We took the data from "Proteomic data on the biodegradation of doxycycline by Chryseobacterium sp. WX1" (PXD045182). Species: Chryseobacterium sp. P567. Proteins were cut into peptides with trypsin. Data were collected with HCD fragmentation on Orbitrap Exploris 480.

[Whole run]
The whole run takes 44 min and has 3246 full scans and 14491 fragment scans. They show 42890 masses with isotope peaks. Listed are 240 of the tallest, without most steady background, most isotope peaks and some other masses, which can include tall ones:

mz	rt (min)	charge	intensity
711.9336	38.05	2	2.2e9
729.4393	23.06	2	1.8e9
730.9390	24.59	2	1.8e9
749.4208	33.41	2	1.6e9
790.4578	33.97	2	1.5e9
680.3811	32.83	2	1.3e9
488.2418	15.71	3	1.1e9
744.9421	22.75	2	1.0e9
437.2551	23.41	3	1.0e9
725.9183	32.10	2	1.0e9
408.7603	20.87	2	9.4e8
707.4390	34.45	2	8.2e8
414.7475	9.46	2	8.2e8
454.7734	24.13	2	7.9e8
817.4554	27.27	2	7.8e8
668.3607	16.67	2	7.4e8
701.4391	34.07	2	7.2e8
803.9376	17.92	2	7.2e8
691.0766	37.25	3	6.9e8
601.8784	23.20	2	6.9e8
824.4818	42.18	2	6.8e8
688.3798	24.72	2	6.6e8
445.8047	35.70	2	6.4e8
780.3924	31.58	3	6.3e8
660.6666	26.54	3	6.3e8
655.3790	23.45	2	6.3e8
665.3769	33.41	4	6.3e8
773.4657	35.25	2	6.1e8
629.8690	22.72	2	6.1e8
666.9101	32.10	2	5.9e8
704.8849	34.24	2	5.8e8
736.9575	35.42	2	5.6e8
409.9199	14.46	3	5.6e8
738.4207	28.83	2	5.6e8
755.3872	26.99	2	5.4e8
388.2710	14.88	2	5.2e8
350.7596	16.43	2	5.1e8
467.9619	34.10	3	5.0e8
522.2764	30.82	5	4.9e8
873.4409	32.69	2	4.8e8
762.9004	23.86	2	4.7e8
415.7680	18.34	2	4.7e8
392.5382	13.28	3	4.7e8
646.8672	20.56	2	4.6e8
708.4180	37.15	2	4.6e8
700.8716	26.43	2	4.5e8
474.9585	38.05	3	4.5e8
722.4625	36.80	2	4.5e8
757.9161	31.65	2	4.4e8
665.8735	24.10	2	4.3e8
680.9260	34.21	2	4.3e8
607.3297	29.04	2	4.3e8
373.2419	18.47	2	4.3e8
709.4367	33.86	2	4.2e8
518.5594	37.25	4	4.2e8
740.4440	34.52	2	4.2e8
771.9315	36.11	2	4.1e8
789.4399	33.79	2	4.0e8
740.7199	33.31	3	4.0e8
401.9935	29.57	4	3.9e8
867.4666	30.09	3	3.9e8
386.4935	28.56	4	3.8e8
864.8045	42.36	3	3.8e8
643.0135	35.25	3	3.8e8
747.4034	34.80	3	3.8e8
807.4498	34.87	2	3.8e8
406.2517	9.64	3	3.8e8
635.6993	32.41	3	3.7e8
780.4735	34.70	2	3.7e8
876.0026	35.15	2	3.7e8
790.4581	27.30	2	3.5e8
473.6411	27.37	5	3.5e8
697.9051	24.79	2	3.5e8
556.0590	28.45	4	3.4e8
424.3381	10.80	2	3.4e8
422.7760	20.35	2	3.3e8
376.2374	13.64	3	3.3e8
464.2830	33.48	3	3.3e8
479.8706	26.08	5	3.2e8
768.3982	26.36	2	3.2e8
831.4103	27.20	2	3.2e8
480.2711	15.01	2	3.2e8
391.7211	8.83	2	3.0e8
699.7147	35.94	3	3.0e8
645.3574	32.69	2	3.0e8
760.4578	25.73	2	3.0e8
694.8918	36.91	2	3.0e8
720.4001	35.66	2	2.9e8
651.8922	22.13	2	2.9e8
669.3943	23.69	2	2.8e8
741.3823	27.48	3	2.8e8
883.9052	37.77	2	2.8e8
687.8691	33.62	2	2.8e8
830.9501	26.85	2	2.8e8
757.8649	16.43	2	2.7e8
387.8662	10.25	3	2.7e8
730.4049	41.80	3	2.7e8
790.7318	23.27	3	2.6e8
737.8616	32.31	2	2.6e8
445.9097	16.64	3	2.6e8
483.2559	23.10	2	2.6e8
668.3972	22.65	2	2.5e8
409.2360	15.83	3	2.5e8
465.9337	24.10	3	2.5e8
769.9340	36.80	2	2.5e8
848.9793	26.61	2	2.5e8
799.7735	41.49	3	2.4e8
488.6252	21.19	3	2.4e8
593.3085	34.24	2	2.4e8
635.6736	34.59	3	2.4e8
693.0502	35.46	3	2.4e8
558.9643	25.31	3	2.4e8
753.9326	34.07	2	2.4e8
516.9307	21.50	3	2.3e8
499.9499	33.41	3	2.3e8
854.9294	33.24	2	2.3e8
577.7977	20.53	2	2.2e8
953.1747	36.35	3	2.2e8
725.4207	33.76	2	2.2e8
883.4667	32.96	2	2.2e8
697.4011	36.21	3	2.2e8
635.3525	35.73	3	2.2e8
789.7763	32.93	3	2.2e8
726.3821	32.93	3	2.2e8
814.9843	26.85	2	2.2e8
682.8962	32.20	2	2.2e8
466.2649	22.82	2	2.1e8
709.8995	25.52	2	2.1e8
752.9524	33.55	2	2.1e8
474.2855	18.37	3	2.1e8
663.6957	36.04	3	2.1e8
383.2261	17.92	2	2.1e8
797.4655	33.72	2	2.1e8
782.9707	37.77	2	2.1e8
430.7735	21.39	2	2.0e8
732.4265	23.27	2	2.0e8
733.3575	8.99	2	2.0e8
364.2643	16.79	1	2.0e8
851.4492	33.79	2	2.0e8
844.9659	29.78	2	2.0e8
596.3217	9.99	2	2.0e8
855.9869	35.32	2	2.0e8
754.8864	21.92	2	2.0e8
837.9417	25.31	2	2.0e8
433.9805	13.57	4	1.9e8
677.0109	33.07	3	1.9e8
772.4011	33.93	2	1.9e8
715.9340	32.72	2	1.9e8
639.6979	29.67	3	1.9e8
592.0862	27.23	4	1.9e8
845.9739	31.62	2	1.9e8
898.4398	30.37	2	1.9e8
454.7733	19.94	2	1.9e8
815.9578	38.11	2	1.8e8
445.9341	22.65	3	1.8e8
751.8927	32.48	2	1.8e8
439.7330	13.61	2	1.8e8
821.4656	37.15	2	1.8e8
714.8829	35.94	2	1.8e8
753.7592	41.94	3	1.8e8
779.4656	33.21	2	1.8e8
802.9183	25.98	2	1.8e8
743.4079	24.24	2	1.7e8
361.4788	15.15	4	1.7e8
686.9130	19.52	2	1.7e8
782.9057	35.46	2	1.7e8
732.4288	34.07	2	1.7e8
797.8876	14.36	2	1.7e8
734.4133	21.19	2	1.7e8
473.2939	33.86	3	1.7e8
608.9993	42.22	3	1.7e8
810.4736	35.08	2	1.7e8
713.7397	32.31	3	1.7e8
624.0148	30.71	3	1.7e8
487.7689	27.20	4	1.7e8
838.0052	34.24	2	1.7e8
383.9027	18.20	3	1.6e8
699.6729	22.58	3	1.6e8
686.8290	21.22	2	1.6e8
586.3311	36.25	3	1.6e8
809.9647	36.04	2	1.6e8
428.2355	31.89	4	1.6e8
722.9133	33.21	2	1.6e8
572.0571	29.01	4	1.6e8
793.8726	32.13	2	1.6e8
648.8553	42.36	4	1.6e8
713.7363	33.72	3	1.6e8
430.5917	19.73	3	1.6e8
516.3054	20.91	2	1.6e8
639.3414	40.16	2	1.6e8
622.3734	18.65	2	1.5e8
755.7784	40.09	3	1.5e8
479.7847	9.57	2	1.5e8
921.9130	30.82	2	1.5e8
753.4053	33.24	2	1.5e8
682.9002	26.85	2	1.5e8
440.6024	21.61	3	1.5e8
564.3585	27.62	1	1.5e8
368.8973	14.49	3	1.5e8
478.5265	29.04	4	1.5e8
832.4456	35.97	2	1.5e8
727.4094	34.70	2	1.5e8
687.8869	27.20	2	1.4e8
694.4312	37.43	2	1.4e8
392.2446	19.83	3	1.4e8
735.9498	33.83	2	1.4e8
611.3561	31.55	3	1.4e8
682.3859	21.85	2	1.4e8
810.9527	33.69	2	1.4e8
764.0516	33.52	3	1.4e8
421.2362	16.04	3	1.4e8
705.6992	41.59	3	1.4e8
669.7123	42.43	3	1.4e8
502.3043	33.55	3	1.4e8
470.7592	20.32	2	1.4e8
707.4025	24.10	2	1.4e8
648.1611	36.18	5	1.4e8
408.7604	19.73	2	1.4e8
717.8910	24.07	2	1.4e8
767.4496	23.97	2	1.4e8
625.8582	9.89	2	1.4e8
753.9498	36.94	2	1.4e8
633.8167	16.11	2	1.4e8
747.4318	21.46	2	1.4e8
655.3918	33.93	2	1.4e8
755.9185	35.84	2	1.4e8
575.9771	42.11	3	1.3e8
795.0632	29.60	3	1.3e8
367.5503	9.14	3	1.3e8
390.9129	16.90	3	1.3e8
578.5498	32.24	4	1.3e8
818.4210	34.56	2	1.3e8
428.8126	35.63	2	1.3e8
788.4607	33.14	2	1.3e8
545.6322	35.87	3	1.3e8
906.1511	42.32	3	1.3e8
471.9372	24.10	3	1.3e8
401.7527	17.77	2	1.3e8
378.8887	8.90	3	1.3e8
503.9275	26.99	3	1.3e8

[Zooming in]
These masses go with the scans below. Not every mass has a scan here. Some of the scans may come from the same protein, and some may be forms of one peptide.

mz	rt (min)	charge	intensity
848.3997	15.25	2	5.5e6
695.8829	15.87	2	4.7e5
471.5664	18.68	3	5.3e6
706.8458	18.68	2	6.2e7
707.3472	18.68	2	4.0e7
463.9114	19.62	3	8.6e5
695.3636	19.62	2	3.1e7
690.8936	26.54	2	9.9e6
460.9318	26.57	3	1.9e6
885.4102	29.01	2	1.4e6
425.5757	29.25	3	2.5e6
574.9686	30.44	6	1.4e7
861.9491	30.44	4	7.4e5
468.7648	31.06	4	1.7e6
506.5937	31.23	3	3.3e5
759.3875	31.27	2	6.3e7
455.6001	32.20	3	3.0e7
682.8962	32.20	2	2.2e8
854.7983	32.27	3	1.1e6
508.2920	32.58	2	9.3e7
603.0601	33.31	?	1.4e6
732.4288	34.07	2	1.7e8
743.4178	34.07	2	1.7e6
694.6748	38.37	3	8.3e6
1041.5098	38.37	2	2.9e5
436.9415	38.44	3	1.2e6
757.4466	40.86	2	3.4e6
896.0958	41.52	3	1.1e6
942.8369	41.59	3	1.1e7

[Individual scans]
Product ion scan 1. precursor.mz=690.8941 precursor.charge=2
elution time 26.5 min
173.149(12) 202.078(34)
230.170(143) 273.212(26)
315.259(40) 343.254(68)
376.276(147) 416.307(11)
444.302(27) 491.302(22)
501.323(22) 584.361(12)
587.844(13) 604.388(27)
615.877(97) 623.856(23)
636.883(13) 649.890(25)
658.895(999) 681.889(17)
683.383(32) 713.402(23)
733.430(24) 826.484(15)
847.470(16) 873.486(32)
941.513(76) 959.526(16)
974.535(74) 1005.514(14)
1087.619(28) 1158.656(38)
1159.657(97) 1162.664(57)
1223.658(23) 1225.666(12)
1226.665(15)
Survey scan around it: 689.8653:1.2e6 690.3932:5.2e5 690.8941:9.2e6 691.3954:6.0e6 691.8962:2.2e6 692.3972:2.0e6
Assignment: (+229.16)-LTGM(+15.99)ELDK(+229.16) (prob. 0.99)
Source protein: DNA gyrase subunit A (gyrA, A0A411DIH4, Chryseobacterium indologenes)
Peak assignments:
mz,ion
376.276,y1
491.302,y2
604.388,y3
733.430,y4
343.254,b1
444.302,b2
501.323,b3
1005.514,b7
873.486,y6-CH4SO
974.535,y7-CH4SO
584.361,b4-CH4SO
713.402,b5-CH4SO
826.484,b6-CH4SO
941.513,b7-CH4SO
315.259,a1
416.307,a2
658.895,prec-CH4SO²⁺
681.889,prec-H2O²⁺
230.170,tag ion

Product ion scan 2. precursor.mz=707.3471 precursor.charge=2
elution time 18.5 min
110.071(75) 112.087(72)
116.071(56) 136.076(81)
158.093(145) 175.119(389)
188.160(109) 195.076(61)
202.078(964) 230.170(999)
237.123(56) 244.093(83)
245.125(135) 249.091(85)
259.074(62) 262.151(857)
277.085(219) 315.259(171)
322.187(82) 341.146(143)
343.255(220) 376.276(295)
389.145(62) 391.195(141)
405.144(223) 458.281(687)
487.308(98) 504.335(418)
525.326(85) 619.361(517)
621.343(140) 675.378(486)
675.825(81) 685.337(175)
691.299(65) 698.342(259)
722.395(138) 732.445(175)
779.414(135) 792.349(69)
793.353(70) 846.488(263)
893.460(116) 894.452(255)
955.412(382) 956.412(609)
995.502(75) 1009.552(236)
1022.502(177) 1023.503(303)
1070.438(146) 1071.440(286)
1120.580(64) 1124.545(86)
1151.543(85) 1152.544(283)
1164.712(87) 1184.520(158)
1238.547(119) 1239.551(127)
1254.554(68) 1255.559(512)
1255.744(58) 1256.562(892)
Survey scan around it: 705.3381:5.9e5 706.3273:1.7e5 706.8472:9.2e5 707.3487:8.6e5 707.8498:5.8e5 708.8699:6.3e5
Assignment: (+229.16)-LDYTGNEESR selected as M+1 (prob. 0.99)
Source protein: Type IX secretion system outer membrane channel protein PorV (porV, A0A411DIV8, Chryseobacterium indologenes)
Peak assignments:
mz,ion
175.119,y1
262.151,y2
391.195,y3
691.299,y6
792.349,y7
955.412,y8
1070.438,y9
343.255,b1
458.281,b2
621.343,b3
722.395,b4
779.414,b5
893.460,b6
1022.502,b7
1151.543,b8
158.093,y1-NH3
245.125,y2-NH3
315.259,a1
698.342,prec-NH3²⁺
112.087,imm(R-NH3)
136.076,imm(Y)
230.170,tag ion
793.353,y7 M+1
956.412,y8 M+1
1023.503,b7 M+1
1071.440,y9 M+1
1152.544,b8 M+1

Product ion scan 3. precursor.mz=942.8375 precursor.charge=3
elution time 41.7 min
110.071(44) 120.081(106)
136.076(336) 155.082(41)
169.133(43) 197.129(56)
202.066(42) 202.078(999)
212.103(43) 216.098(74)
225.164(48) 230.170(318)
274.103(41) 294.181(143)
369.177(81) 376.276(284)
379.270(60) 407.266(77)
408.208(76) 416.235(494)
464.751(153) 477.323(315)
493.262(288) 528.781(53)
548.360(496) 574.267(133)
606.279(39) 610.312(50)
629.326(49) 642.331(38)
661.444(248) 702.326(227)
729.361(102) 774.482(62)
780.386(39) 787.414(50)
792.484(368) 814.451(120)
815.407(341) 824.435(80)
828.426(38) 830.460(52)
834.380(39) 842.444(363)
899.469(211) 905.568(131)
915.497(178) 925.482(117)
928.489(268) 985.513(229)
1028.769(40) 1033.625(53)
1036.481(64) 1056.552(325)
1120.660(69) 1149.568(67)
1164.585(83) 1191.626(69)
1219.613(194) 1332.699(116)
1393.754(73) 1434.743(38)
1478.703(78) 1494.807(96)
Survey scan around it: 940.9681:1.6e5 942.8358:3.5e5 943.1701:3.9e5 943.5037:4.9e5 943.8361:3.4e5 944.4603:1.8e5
Assignment: (+229.16)-DNDQLLGAYLTN(+0.98)GTSQIMIATK(+229.16) (prob. 0.90)
Source protein: DNA gyrase subunit A (gyrA, A0A411DIH4, Chryseobacterium indologenes)
Peak assignments:
mz,ion
376.276,y1
477.323,y2
548.360,y3
661.444,y4
792.484,y5
905.568,y6
1033.625,y7
1120.660,y8
1393.754,y11
1494.807,y12
574.267,b3
702.326,b4
815.407,b5
928.489,b6
985.513,b7
1056.552,b8
1219.613,b9
1332.699,b10
787.414,a5
1191.626,a9
216.098,int. SQ
274.103,int. TN(+0.98)G
136.076,imm(Y)
230.170,tag ion

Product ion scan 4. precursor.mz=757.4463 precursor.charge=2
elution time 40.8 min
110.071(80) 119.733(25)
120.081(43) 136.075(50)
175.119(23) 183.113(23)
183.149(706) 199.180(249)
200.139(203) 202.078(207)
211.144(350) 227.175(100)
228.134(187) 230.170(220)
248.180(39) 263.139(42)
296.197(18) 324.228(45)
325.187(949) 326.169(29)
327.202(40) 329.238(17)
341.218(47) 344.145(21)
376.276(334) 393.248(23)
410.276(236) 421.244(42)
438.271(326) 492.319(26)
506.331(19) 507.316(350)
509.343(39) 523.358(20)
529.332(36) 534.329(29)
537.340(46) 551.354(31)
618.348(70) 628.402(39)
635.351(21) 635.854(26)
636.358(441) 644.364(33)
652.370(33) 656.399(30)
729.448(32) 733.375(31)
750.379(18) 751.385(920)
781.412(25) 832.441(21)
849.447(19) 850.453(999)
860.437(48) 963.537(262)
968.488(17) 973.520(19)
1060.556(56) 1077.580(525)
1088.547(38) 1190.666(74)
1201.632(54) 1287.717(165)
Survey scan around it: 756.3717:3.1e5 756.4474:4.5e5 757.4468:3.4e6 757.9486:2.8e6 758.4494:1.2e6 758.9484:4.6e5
Assignment: LIPINIVDEMK(+229.16) (prob. 0.99)
Source protein: DNA gyrase subunit A (gyrA, A0A411DIH4, Chryseobacterium indologenes)
Peak assignments:
mz,ion
376.276,y1
507.316,y2
636.358,y3
751.385,y4
850.453,y5
963.537,y6
1077.580,y7
1190.666,y8
1287.717,y9
644.364,y9²⁺
227.175,b2
324.228,b3
551.354,b5
618.348,y3-H2O
733.375,y4-H2O
832.441,y5-H2O
1060.556,y7-NH3
635.351,y9-H2O²⁺
635.854,y9-NH3²⁺
534.329,b5-NH3
199.180,a2
523.358,a5
183.149,int. IP-CO
200.139,int. IN-CO
211.144,int. IP
228.134,int. IN
325.187,int. PIN
327.202,int. NIV
341.218,int. INI
344.145,int. VDE
438.271,int. IPIN
537.340,int. PINIV
652.370,int. PINIVD
230.170,tag ion

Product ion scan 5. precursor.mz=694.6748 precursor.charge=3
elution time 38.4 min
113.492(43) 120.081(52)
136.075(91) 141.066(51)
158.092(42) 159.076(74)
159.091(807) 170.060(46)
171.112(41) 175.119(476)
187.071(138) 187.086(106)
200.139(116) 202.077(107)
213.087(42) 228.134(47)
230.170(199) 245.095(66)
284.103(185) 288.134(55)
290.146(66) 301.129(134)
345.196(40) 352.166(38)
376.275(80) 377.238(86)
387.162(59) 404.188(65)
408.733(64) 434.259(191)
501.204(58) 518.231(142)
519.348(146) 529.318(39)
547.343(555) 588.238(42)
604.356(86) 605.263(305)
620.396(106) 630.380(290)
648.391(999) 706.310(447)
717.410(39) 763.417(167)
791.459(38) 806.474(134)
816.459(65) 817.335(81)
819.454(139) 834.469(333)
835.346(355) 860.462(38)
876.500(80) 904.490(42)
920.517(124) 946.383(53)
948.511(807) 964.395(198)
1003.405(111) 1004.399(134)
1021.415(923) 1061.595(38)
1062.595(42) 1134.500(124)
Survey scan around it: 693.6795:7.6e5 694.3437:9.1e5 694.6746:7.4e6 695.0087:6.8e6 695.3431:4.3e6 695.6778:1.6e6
Assignment: (+229.16)-FGLTWNIGEETSNNDR (prob. 0.99)
Source protein: Type IX secretion system outer membrane channel protein PorV (porV, A0A411DIV8, Chryseobacterium indologenes)
Peak assignments:
mz,ion
175.119,y1
290.146,y2
404.188,y3
518.231,y4
605.263,y5
706.310,y6
835.346,y7
964.395,y8
1021.415,y9
1134.500,y10
377.238,b1
434.259,b2
547.343,b3
648.391,b4
834.469,b5
948.511,b6
1061.595,b7
158.092,y1-NH3
387.162,y3-NH3
501.204,y4-NH3
588.238,y5-NH3
817.335,y7-H2O
946.383,y8-H2O
1003.405,y9-H2O
1004.399,y9-NH3
630.380,b4-H2O
816.459,b5-H2O
519.348,a3
620.396,a4
806.474,a5
920.517,a6
159.076,int. GE-CO
171.112,int. GL
187.071,int. GE
200.139,int. NI-CO
228.134,int. NI
288.134,int. TW
301.129,int. WN
120.081,imm(F)
159.091,imm(W)
230.170,tag ion
1062.595,b7 M+1

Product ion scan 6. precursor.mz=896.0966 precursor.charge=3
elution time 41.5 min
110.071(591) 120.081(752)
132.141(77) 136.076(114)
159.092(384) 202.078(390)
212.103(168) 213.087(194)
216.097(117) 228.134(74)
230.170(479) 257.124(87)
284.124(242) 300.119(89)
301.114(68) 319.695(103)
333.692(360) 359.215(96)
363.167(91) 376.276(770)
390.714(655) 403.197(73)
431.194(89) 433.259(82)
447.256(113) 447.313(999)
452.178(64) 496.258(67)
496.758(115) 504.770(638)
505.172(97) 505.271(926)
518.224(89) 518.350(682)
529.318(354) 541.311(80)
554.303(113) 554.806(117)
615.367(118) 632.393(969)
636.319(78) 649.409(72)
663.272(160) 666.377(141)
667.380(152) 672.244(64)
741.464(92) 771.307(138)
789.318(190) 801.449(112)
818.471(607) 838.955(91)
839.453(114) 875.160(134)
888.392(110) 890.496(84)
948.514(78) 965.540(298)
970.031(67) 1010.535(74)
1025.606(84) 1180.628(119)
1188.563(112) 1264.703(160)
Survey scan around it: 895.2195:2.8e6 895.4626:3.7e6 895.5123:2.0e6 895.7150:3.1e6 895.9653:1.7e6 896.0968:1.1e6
Assignment: SGGMGDQGVVTSPDAFSQFWNAAK(+229.16) (prob. 0.90)
Source protein: Type IX secretion system outer membrane channel protein PorV (porV, A0A411DIV8, Chryseobacterium indologenes)
Peak assignments:
mz,ion
376.276,y1
447.313,y2
518.350,y3
632.393,y4
818.471,y5
965.540,y6
1180.628,y8
505.172,b6
789.318,b9
888.392,b10
615.367,y4-NH3
801.449,y5-NH3
948.514,y6-NH3
672.244,b8-H2O
771.307,b9-H2O
213.087,int. PD
216.097,int. SQ
257.124,int. NAA
284.124,int. PDA
300.119,int. SPD
301.114,int. GDQ
363.167,int. FSQ
431.194,int. PDAF
518.224,int. PDAFS
120.081,imm(F)
159.092,imm(W)
230.170,tag ion

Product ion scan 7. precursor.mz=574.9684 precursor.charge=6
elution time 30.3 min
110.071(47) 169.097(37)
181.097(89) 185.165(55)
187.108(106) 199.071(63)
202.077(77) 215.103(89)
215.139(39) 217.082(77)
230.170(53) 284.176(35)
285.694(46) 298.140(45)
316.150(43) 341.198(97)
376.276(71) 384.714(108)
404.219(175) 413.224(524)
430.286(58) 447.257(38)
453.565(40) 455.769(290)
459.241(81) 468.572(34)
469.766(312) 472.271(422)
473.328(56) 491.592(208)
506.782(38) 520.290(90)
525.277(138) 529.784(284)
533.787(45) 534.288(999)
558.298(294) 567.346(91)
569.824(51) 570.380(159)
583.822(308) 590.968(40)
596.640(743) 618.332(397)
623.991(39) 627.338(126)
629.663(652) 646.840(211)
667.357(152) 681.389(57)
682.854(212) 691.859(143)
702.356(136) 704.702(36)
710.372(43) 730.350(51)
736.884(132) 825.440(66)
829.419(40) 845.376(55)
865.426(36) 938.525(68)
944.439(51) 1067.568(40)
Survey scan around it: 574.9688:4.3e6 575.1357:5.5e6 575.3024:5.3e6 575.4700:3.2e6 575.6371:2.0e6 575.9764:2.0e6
Assignment: (+229.16)-SIHNSGIEVSEIIDVTPMPHN(+0.98)GC(+57.02)RPPK(+229.16) selected as M+1 (prob. 0.90)
Source protein: Small ribosomal subunit protein uS11 (rpsK, A0A1Z3W7K0, Chryseobacterium indologenes)
Peak assignments:
mz,ion
376.276,y1
473.328,y2
570.380,y3
285.694,y3²⁺
472.271,y6²⁺
529.784,y7²⁺
646.840,y9²⁺
430.286,b2
567.346,b3
284.176,b3²⁺
681.389,b4
341.198,b4²⁺
384.714,b5²⁺
825.440,b6
413.224,b6²⁺
938.525,b7
469.766,b7²⁺
1067.568,b8
534.288,b8²⁺
583.822,b9²⁺
627.338,b10²⁺
691.859,b11²⁺
404.219,b6-H2O²⁺
525.277,b8-H2O²⁺
618.332,b10-H2O²⁺
682.854,b11-H2O²⁺
169.097,int. VS-H2O
187.108,int. VS
199.071,int. SE-H2O
215.103,int. DV
217.082,int. SE
298.140,int. EVS-H2O
316.150,int. EVS
110.071,imm(H)
230.170,tag ion

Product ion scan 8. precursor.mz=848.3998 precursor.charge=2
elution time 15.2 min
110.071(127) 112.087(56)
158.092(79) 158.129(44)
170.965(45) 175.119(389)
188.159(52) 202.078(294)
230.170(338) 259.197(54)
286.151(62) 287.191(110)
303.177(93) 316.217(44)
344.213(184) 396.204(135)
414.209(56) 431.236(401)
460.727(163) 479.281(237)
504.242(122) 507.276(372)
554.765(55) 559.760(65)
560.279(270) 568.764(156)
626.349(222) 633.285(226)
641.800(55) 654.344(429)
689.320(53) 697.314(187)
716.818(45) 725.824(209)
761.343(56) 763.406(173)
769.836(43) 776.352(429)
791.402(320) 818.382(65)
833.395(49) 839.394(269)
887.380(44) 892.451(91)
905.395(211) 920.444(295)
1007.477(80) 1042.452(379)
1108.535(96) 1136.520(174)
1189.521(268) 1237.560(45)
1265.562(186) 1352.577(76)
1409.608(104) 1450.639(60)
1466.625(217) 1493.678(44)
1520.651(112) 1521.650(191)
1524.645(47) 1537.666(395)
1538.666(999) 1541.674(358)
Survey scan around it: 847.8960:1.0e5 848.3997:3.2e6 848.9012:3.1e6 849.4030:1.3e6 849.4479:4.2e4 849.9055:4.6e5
Assignment: (+229.16)-GGYFHESEEQGAR (prob. 0.99)
Source protein: Type IX secretion system outer membrane channel protein PorV (porV, A0A411DIV8, Chryseobacterium indologenes)
Peak assignments:
mz,ion
175.119,y1
303.177,y3
431.236,y4
560.279,y5
689.320,y6
776.352,y7
905.395,y8
1042.452,y9
1189.521,y10
1352.577,y11
1409.608,y12
287.191,b1
344.213,b2
507.276,b3
654.344,b4
791.402,b5
920.444,b6
460.727,b6²⁺
1007.477,b7
504.242,b7²⁺
1136.520,b8
568.764,b8²⁺
1265.562,b9
633.285,b9²⁺
697.314,b10²⁺
1450.639,b11
725.824,b11²⁺
761.343,b12²⁺
158.092,y1-NH3
286.151,y3-NH3
414.209,y4-NH3
887.380,y8-H2O
559.760,b8-H2O²⁺
716.818,b11-H2O²⁺
259.197,a1
316.217,a2
479.281,a3
626.349,a4
763.406,a5
892.451,a6
1237.560,a9
839.394,prec-H2O²⁺
110.071,imm(H)
112.087,imm(R-NH3)
230.170,tag ion

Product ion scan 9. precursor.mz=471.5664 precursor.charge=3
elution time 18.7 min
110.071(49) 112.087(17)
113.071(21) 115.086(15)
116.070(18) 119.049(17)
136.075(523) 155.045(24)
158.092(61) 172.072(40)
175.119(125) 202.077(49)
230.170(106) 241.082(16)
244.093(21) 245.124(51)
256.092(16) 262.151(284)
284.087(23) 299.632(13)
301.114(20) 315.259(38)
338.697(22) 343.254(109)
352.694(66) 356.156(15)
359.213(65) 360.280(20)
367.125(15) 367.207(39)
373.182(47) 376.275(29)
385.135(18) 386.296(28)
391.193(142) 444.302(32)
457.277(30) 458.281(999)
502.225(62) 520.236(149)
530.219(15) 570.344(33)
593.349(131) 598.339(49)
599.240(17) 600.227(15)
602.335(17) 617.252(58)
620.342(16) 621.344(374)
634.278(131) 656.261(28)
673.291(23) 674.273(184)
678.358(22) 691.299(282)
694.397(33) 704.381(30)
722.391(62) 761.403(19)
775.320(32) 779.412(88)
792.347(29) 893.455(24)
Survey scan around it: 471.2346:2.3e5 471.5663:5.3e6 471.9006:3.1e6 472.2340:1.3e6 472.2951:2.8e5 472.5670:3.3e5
Assignment: (+229.16)-LDYTGNEESR (prob. 0.99)
Source protein: Type IX secretion system outer membrane channel protein PorV (porV, A0A411DIV8, Chryseobacterium indologenes)
Peak assignments:
mz,ion
175.119,y1
262.151,y2
391.193,y3
520.236,y4
634.278,y5
691.299,y6
792.347,y7
343.254,b1
458.281,b2
621.344,b3
722.391,b4
779.412,b5
893.455,b6
158.092,y1-NH3
245.124,y2-NH3
373.182,y3-H2O
502.225,y4-H2O
617.252,y5-NH3
673.291,y6-H2O
674.273,y6-NH3
775.320,y7-NH3
704.381,b4-H2O
761.403,b5-H2O
315.259,a1
593.349,a3
694.397,a4
172.072,int. GN
244.093,int. NE
301.114,int. GNE
112.087,imm(R-NH3)
136.075,imm(Y)
230.170,tag ion

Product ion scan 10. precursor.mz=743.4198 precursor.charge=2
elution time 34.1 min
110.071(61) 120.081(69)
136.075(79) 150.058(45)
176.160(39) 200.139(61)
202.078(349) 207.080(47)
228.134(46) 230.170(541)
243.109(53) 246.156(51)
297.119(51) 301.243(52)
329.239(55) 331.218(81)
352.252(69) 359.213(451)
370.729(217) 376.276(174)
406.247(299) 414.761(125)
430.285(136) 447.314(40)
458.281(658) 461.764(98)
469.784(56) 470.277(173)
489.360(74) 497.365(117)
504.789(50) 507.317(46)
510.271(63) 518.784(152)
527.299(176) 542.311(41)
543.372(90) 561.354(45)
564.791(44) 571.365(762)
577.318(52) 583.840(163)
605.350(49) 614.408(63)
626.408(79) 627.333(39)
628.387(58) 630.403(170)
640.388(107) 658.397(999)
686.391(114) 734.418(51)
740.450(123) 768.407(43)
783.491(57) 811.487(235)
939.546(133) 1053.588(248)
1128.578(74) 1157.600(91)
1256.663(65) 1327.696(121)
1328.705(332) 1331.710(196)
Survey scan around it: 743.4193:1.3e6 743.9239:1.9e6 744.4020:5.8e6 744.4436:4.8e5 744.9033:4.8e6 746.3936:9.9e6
Assignment: (+229.16)-VFEIPEGSK(+229.16), carrying a sodium ion in place of a proton (+21.982 Da) at an undetermined site (prob. 0.40)
Source protein: DNA gyrase subunit A (gyrA, A0A411DIH4, Chryseobacterium indologenes), if the peptide is right
Peak assignments:
mz,ion
376.276,y1
768.407,y5
1157.600,y8
329.239,b1
605.350,b3
301.243,a1
734.418,prec-H2O²⁺
120.081,imm(F)
230.170,tag ion

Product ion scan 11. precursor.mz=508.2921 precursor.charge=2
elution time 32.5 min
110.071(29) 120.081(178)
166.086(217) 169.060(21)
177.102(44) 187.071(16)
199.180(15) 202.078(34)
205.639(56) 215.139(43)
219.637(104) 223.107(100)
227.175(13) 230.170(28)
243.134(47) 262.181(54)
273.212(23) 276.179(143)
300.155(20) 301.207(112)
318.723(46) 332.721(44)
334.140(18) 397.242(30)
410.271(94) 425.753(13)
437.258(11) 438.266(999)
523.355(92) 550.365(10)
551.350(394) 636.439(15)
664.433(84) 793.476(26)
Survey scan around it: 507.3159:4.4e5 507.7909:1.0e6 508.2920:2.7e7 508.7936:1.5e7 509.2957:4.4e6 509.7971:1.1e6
Assignment: (+229.16)-AHILEGF (prob. 0.99)
Source protein: DNA gyrase subunit A (gyrA, A0A411DIH4, Chryseobacterium indologenes)
Peak assignments:
mz,ion
166.086,y1
223.107,y2
301.207,b1
438.266,b2
551.350,b3
664.433,b4
332.721,b4²⁺
793.476,b5
397.242,b5²⁺
425.753,b6²⁺
334.140,y3-H2O
273.212,a1
410.271,a2
523.355,a3
636.439,a4
169.060,int. EG-H2O
187.071,int. EG
199.180,int. IL-CO
215.139,int. LE-CO
227.175,int. IL
243.134,int. LE
300.155,int. LEG
110.071,imm(H)
120.081,imm(F)
230.170,tag ion

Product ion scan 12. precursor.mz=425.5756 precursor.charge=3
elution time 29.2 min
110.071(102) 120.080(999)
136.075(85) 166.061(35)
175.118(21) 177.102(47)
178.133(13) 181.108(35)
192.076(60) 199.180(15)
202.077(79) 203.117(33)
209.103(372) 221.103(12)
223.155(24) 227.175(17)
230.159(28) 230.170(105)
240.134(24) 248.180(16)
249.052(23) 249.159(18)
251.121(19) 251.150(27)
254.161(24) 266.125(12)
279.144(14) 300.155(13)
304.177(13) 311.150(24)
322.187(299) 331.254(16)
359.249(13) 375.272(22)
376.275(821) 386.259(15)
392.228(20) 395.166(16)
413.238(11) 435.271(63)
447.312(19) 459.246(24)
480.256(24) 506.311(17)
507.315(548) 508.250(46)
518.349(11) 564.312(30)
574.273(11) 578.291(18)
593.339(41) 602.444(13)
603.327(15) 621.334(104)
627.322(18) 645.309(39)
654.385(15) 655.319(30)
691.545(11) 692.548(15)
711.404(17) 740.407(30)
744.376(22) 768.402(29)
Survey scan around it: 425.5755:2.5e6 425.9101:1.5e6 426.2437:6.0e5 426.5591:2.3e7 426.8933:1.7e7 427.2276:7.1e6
Assignment: AHILEGFMK(+229.16) (prob. 0.99)
Source protein: DNA gyrase subunit A (gyrA, A0A411DIH4, Chryseobacterium indologenes)
Peak assignments:
mz,ion
376.275,y1
507.315,y2
254.161,y2²⁺
654.385,y3
711.404,y4
209.103,b2
322.187,b3
435.271,b4
564.312,b5
621.334,b6
768.402,b7
359.249,y1-NH3
593.339,y8-H2O²⁺
304.177,b3-H2O
603.327,b6-H2O
181.108,a2
740.407,a7
199.180,int. IL-CO
223.155,int. HI-CO
227.175,int. IL
251.150,int. HI
300.155,int. LEG
413.238,int. ILEG
110.071,imm(H)
120.080,imm(F)
230.170,tag ion

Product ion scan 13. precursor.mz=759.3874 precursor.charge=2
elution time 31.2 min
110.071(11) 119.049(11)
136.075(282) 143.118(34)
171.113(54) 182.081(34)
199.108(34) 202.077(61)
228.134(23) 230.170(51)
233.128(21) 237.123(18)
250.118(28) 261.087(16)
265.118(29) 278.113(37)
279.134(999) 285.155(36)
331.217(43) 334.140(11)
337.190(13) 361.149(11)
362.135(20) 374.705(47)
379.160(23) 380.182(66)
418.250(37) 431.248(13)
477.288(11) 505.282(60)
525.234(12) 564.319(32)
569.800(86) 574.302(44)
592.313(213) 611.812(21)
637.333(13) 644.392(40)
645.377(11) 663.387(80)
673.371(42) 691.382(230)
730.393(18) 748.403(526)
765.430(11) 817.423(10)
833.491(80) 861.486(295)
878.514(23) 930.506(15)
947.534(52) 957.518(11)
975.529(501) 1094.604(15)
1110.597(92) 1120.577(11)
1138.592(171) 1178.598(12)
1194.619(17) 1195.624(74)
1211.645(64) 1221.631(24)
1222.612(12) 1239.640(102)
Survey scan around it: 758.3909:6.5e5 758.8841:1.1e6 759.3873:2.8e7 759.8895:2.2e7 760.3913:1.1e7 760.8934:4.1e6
Assignment: (+229.16)-TSSSVGLNYTPY (prob. 0.99)
Source protein: Type IX secretion system outer membrane channel protein PorV (porV, A0A411DIV8, Chryseobacterium indologenes)
Peak assignments:
mz,ion
182.081,y1
279.134,y2
380.182,y3
331.217,b1
418.250,b2
505.282,b3
592.313,b4
691.382,b5
748.403,b6
861.486,b7
975.529,b8
1138.592,b9
1239.640,b10
525.234,y4-H2O
574.302,b4-H2O
673.371,b5-H2O
730.393,b6-H2O
957.518,b8-H2O
1120.577,b9-H2O
1221.631,b10-H2O
1222.612,b10-NH3
477.288,a3
564.319,a4
663.387,a5
833.491,a7
947.534,a8
1110.597,a9
1211.645,a10
143.118,int. GL-CO
171.113,int. GL
199.108,int. TP
228.134,int. LN
237.123,int. YT-CO
250.118,int. NY-CO
265.118,int. YT
278.113,int. NY
285.155,int. GLN
361.149,int. NYT-H2O
379.160,int. NYT
136.075,imm(Y)
230.170,tag ion

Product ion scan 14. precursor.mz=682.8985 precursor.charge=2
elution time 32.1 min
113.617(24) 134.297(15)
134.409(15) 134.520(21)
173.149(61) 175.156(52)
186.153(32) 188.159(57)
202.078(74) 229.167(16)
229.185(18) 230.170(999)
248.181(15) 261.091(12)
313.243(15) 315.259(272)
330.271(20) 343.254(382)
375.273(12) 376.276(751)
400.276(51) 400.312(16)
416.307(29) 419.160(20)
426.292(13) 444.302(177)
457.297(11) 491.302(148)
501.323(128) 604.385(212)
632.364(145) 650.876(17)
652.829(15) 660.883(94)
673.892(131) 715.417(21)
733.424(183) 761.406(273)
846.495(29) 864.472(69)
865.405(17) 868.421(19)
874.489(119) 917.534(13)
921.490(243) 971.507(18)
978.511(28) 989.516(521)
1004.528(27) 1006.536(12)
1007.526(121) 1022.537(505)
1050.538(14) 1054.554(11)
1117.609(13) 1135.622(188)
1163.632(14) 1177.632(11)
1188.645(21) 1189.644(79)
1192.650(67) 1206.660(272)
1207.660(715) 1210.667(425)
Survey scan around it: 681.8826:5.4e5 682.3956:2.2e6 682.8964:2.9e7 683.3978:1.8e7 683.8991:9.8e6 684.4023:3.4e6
Against scan 1, this peptide measures about 15.99 Da lighter. Recurring here: that scan's b1, b2, b3, y1, y2, y3 and y4. Shifted by that mass: that scan's b7 to 989.516.
Assignment: (+229.16)-LTGMELDK(+229.16) (prob. 0.99)
Source protein: DNA gyrase subunit A (gyrA, A0A411DIH4, Chryseobacterium indologenes)
Peak assignments:
mz,ion
376.276,y1
491.302,y2
604.385,y3
733.424,y4
864.472,y5
921.490,y6
1022.537,y7
343.254,b1
444.302,b2
501.323,b3
632.364,b4
761.406,b5
874.489,b6
989.516,b7
715.417,y4-H2O
1004.528,y7-H2O
426.292,b2-H2O
971.507,b7-H2O
315.259,a1
416.307,a2
846.495,a6
673.892,prec-H2O²⁺
261.091,int. ME
419.160,int. TGME
230.170,tag ion

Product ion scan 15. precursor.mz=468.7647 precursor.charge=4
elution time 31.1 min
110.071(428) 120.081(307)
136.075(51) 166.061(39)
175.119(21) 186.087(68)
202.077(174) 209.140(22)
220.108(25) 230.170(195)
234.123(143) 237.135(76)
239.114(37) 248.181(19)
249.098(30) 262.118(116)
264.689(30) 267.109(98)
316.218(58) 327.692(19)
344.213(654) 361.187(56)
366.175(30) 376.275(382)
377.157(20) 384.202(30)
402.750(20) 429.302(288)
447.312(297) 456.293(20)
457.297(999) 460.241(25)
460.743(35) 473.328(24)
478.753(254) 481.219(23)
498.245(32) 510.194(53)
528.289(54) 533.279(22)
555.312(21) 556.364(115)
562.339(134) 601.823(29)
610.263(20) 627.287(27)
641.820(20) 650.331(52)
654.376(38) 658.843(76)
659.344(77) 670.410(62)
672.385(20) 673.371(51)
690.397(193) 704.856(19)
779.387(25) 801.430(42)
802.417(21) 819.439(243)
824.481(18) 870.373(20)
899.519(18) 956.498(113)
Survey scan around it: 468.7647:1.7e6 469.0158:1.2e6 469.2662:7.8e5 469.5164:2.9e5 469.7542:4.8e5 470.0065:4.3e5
Assignment: (+229.16)-NIVNFVHEQDAK(+229.16) (prob. 0.99)
Source protein: NADH:flavin oxidoreductase/NADH oxidase (EU348_20995, A0A411DT32, Chryseobacterium indologenes)
Peak assignments:
mz,ion
376.275,y1
447.312,y2
562.339,y3
690.397,y4
819.439,y5
956.498,y6
478.753,y6²⁺
528.289,y7²⁺
601.823,y8²⁺
658.843,y9²⁺
344.213,b1
457.297,b2
556.364,b3
670.410,b4
672.385,y4-H2O
673.371,y4-NH3
801.430,y5-H2O
802.417,y5-NH3
650.331,y9-NH3²⁺
899.519,b6-NH3
704.856,b10-NH3²⁺
316.218,a1
429.302,a2
209.140,int. VH-CO
234.123,int. NF-CO
237.135,int. VH
239.114,int. HE-CO
249.098,int. HE-H2O
262.118,int. NF
267.109,int. HE
361.187,int. VNF
366.175,int. VHE
384.202,int. FVH
498.245,int. NFVH
510.194,int. HEQD
110.071,imm(H)
120.081,imm(F)
230.170,tag ion
659.344,y9²⁺ M+1

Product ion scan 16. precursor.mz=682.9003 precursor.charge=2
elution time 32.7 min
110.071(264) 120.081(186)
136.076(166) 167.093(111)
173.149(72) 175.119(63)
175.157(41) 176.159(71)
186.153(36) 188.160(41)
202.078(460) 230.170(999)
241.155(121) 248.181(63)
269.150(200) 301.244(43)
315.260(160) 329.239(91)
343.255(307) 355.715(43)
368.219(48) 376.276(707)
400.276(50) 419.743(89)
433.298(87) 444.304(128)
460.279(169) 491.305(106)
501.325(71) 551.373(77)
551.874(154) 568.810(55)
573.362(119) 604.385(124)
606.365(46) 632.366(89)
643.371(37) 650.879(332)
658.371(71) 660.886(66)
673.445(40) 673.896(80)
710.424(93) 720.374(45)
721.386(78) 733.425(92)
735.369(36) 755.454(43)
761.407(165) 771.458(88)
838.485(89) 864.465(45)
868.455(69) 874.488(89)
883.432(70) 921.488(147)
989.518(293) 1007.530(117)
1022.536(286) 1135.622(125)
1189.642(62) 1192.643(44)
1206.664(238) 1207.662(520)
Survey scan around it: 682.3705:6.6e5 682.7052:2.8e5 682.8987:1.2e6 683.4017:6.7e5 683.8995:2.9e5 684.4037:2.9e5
Same precursor as scan 14. Recurring here: that scan's b7, y1, y2, y3, y4, y5, y6 and y7.
Assignment: (+229.16)-LTGMELDK(+229.16) (prob. 0.90)
Source protein: DNA gyrase subunit A (gyrA, A0A411DIH4, Chryseobacterium indologenes)
Peak assignments:
mz,ion
376.276,y1
491.305,y2
604.385,y3
733.425,y4
864.465,y5
921.488,y6
1022.536,y7
343.255,b1
444.304,b2
501.325,b3
632.366,b4
761.407,b5
874.488,b6
989.518,b7
315.260,a1
673.896,prec-H2O²⁺
230.170,tag ion

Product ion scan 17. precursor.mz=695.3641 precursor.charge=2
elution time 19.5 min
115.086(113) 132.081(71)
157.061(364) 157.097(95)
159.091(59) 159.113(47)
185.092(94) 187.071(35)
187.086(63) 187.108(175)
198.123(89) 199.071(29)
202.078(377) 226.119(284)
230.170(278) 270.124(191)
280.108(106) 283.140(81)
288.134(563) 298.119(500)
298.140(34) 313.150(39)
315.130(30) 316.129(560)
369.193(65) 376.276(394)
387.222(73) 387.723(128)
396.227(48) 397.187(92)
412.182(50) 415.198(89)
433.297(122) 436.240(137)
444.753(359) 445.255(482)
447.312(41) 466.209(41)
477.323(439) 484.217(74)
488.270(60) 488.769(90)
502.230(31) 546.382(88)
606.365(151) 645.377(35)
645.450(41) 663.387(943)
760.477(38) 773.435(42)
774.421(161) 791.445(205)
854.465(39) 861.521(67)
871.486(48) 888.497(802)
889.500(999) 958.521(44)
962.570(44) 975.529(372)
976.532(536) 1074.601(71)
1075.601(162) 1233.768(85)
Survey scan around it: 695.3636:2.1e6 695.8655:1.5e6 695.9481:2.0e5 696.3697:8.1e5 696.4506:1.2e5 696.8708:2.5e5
Assignment: EWVSPQGETK(+229.16) (prob. 0.99)
Source protein: DUF3127 domain-containing protein (EG352_14685, A0AAD0YTX8, Chryseobacterium indologenes)
Peak assignments:
mz,ion
376.276,y1
477.323,y2
606.365,y3
663.387,y4
791.445,y5
396.227,y5²⁺
888.497,y6
444.753,y6²⁺
975.529,y7
488.270,y7²⁺
1074.601,y8
316.129,b2
415.198,b3
502.230,b4
645.377,y4-H2O
773.435,y5-H2O
774.421,y5-NH3
387.222,y5-H2O²⁺
436.240,y6-NH3²⁺
298.119,b2-H2O
397.187,b3-H2O
484.217,b4-H2O
288.134,a2
157.097,int. SP-CO
159.113,int. VS-CO
185.092,int. SP
187.071,int. GE
187.108,int. VS
198.123,int. PQ-CO
226.119,int. PQ
283.140,int. PQG
313.150,int. SPQ
315.130,int. QGE
412.182,int. PQGE
159.091,imm(W)
230.170,tag ion

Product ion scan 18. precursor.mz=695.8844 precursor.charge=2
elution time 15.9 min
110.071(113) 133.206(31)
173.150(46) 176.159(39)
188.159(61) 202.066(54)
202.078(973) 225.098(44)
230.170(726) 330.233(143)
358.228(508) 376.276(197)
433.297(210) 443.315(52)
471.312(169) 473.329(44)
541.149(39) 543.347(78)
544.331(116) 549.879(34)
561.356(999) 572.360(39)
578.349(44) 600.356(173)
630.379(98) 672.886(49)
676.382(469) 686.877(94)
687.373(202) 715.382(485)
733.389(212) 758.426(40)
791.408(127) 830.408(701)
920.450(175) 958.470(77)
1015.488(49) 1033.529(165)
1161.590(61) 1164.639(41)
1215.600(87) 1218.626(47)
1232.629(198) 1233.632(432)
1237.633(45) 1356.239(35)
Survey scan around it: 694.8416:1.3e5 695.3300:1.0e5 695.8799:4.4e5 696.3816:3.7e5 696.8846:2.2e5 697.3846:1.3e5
Assignment: (+229.16)-QIEDN(+0.98)QGK(+229.16) (prob. 0.99)
Source protein: DUF1599 domain-containing protein (EG352_21685, A0AAD1DY31, Chryseobacterium indologenes)
Peak assignments:
mz,ion
376.276,y1
433.297,y2
561.356,y3
676.382,y4
791.408,y5
920.450,y6
1033.529,y7
358.228,b1
471.312,b2
600.356,b3
715.382,b4
830.408,b5
958.470,b6
1015.488,b7
543.347,y3-H2O
544.331,y3-NH3
330.233,a1
443.315,a2
572.360,a3
686.877,prec-H2O²⁺
687.373,prec-NH3²⁺
230.170,tag ion

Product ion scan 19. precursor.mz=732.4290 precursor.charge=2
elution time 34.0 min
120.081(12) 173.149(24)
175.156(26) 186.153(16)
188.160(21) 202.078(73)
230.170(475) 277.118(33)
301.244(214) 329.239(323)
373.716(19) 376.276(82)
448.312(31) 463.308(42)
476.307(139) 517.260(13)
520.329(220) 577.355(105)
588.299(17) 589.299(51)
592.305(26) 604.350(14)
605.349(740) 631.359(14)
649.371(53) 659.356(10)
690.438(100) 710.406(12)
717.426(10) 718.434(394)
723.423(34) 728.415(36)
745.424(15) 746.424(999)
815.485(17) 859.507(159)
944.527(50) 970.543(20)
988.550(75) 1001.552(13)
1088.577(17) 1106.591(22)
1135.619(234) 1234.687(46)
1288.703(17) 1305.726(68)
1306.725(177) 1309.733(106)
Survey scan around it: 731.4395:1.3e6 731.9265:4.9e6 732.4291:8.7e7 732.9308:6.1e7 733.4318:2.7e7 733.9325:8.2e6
Assignment: (+229.16)-VFEIPEGSK(+229.16) (prob. 0.99)
Source protein: DNA gyrase subunit A (gyrA, A0A411DIH4, Chryseobacterium indologenes)
Peak assignments:
mz,ion
376.276,y1
463.308,y2
520.329,y3
649.371,y4
746.424,y5
373.716,y5²⁺
859.507,y6
988.550,y7
1135.619,y8
329.239,b1
476.307,b2
605.349,b3
718.434,b4
815.485,b5
944.527,b6
1001.552,b7
1088.577,b8
631.359,y4-H2O
728.415,y5-H2O
970.543,y7-H2O
301.244,a1
448.312,a2
577.355,a3
690.438,a4
723.423,prec-H2O²⁺
277.118,int. FE
120.081,imm(F)
230.170,tag ion

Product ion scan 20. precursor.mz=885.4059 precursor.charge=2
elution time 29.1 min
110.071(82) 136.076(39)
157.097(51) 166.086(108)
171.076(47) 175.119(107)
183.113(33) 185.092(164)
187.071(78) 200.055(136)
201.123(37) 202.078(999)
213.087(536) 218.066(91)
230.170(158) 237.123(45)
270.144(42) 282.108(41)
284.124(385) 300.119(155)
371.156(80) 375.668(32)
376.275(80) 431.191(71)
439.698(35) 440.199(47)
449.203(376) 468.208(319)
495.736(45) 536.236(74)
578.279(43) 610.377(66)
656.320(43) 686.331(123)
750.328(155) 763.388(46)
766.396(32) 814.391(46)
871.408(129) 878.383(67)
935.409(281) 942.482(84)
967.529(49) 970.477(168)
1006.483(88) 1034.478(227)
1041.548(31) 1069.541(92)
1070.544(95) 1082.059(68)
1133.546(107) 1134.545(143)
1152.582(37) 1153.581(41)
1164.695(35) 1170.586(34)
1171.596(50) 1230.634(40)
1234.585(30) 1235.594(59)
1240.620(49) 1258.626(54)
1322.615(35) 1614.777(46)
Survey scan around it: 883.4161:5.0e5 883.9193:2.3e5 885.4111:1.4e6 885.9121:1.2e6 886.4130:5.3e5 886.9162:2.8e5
Assignment: (+229.16)-SGGM(+15.99)GDQGVVTSPDAF (prob. 0.90)
Source protein: Type IX secretion system outer membrane channel protein PorV (porV, A0A411DIV8, Chryseobacterium indologenes)
Peak assignments:
mz,ion
166.086,y1
237.123,y2
449.203,y4
536.236,y5
578.279,b4
750.328,b6
878.383,b7
935.409,b8
1034.478,b9
1133.546,b10
1234.585,b11
431.191,y4-H2O
686.331,b6-CH4SO
814.391,b7-CH4SO
871.408,b8-CH4SO
970.477,b9-CH4SO
1069.541,b10-CH4SO
1170.586,b11-CH4SO
1006.483,a9
282.108,int. SPD-H2O
284.124,int. PDA
300.119,int. SPD
371.156,int. SPDA
230.170,tag ion
1070.544,b10-CH4SO M+1
1134.545,b10 M+1

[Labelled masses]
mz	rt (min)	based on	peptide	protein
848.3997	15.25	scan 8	(+229.16)-GGYFHESEEQGAR	porV
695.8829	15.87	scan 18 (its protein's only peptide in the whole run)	(+229.16)-QIEDN(+0.98)QGK(+229.16)	DUF1599 domain-containing protein (A0AAD1DY31) (rests on one peptide)
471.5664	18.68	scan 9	(+229.16)-LDYTGNEESR	porV
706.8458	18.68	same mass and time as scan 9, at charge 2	(+229.16)-LDYTGNEESR	porV
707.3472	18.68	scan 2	(+229.16)-LDYTGNEESR selected as M+1	porV
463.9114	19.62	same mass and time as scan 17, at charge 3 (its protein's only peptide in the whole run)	EWVSPQGETK(+229.16)	DUF3127 domain-containing protein (A0AAD0YTX8) (rests on one peptide)
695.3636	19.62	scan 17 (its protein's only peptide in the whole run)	EWVSPQGETK(+229.16)	DUF3127 domain-containing protein (A0AAD0YTX8) (rests on one peptide)
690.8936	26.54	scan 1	(+229.16)-LTGM(+15.99)ELDK(+229.16)	gyrA
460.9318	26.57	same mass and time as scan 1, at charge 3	(+229.16)-LTGM(+15.99)ELDK(+229.16)	gyrA
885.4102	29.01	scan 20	(+229.16)-SGGM(+15.99)GDQGVVTSPDAF	porV
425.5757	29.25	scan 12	AHILEGFMK(+229.16)	gyrA
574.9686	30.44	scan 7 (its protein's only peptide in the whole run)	(+229.16)-SIHNSGIEVSEIIDVTPMPHN(+0.98)GC(+57.02)RPPK(+229.16) selected as M+1	rpsK (rests on one peptide)
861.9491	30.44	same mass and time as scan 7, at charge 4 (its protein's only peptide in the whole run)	(+229.16)-SIHNSGIEVSEIIDVTPMPHN(+0.98)GC(+57.02)RPPK(+229.16) selected as M+1	rpsK (rests on one peptide)
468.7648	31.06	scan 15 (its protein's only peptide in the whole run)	(+229.16)-NIVNFVHEQDAK(+229.16)	NADH:flavin oxidoreductase/NADH oxidase (A0A411DT32) (rests on one peptide)
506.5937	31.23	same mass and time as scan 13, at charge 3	(+229.16)-TSSSVGLNYTPY	porV
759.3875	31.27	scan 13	(+229.16)-TSSSVGLNYTPY	porV
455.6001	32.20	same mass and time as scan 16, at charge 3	(+229.16)-LTGMELDK(+229.16)	gyrA
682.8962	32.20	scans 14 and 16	(+229.16)-LTGMELDK(+229.16)	gyrA
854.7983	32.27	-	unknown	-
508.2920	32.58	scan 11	(+229.16)-AHILEGF	gyrA
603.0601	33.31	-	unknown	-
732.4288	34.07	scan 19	(+229.16)-VFEIPEGSK(+229.16)	gyrA
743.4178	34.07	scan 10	(+229.16)-VFEIPEGSK(+229.16) with a sodium ion in place of a proton (+21.982 Da) (unlocalised) (only a guess)	gyrA, if the peptide is right
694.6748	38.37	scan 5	(+229.16)-FGLTWNIGEETSNNDR	porV
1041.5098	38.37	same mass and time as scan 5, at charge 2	(+229.16)-FGLTWNIGEETSNNDR	porV
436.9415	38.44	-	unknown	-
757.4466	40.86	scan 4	LIPINIVDEMK(+229.16)	gyrA
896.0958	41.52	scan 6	SGGMGDQGVVTSPDAFSQFWNAAK(+229.16)	porV
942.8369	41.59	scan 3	(+229.16)-DNDQLLGAYLTN(+0.98)GTSQIMIATK(+229.16)	gyrA

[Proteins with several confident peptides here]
- Scans 1, 3, 4, 11, 12, 14, 16 and 19: 6 peptides of DNA gyrase subunit A (gyrA, A0A411DIH4, Chryseobacterium indologenes). These scans cover residues 8-18, 375-383, 433-440, 571-579 and 650-671 of its 864 residues. Scan 10 may belong here too.
- Scans 2, 5, 6, 8, 9, 13 and 20: 6 peptides of Type IX secretion system outer membrane channel protein PorV (porV, A0A411DIV8, Chryseobacterium indologenes). These scans cover residues 45-68, 74-85, 224-233, 323-335 and 372-387 of its 387 residues.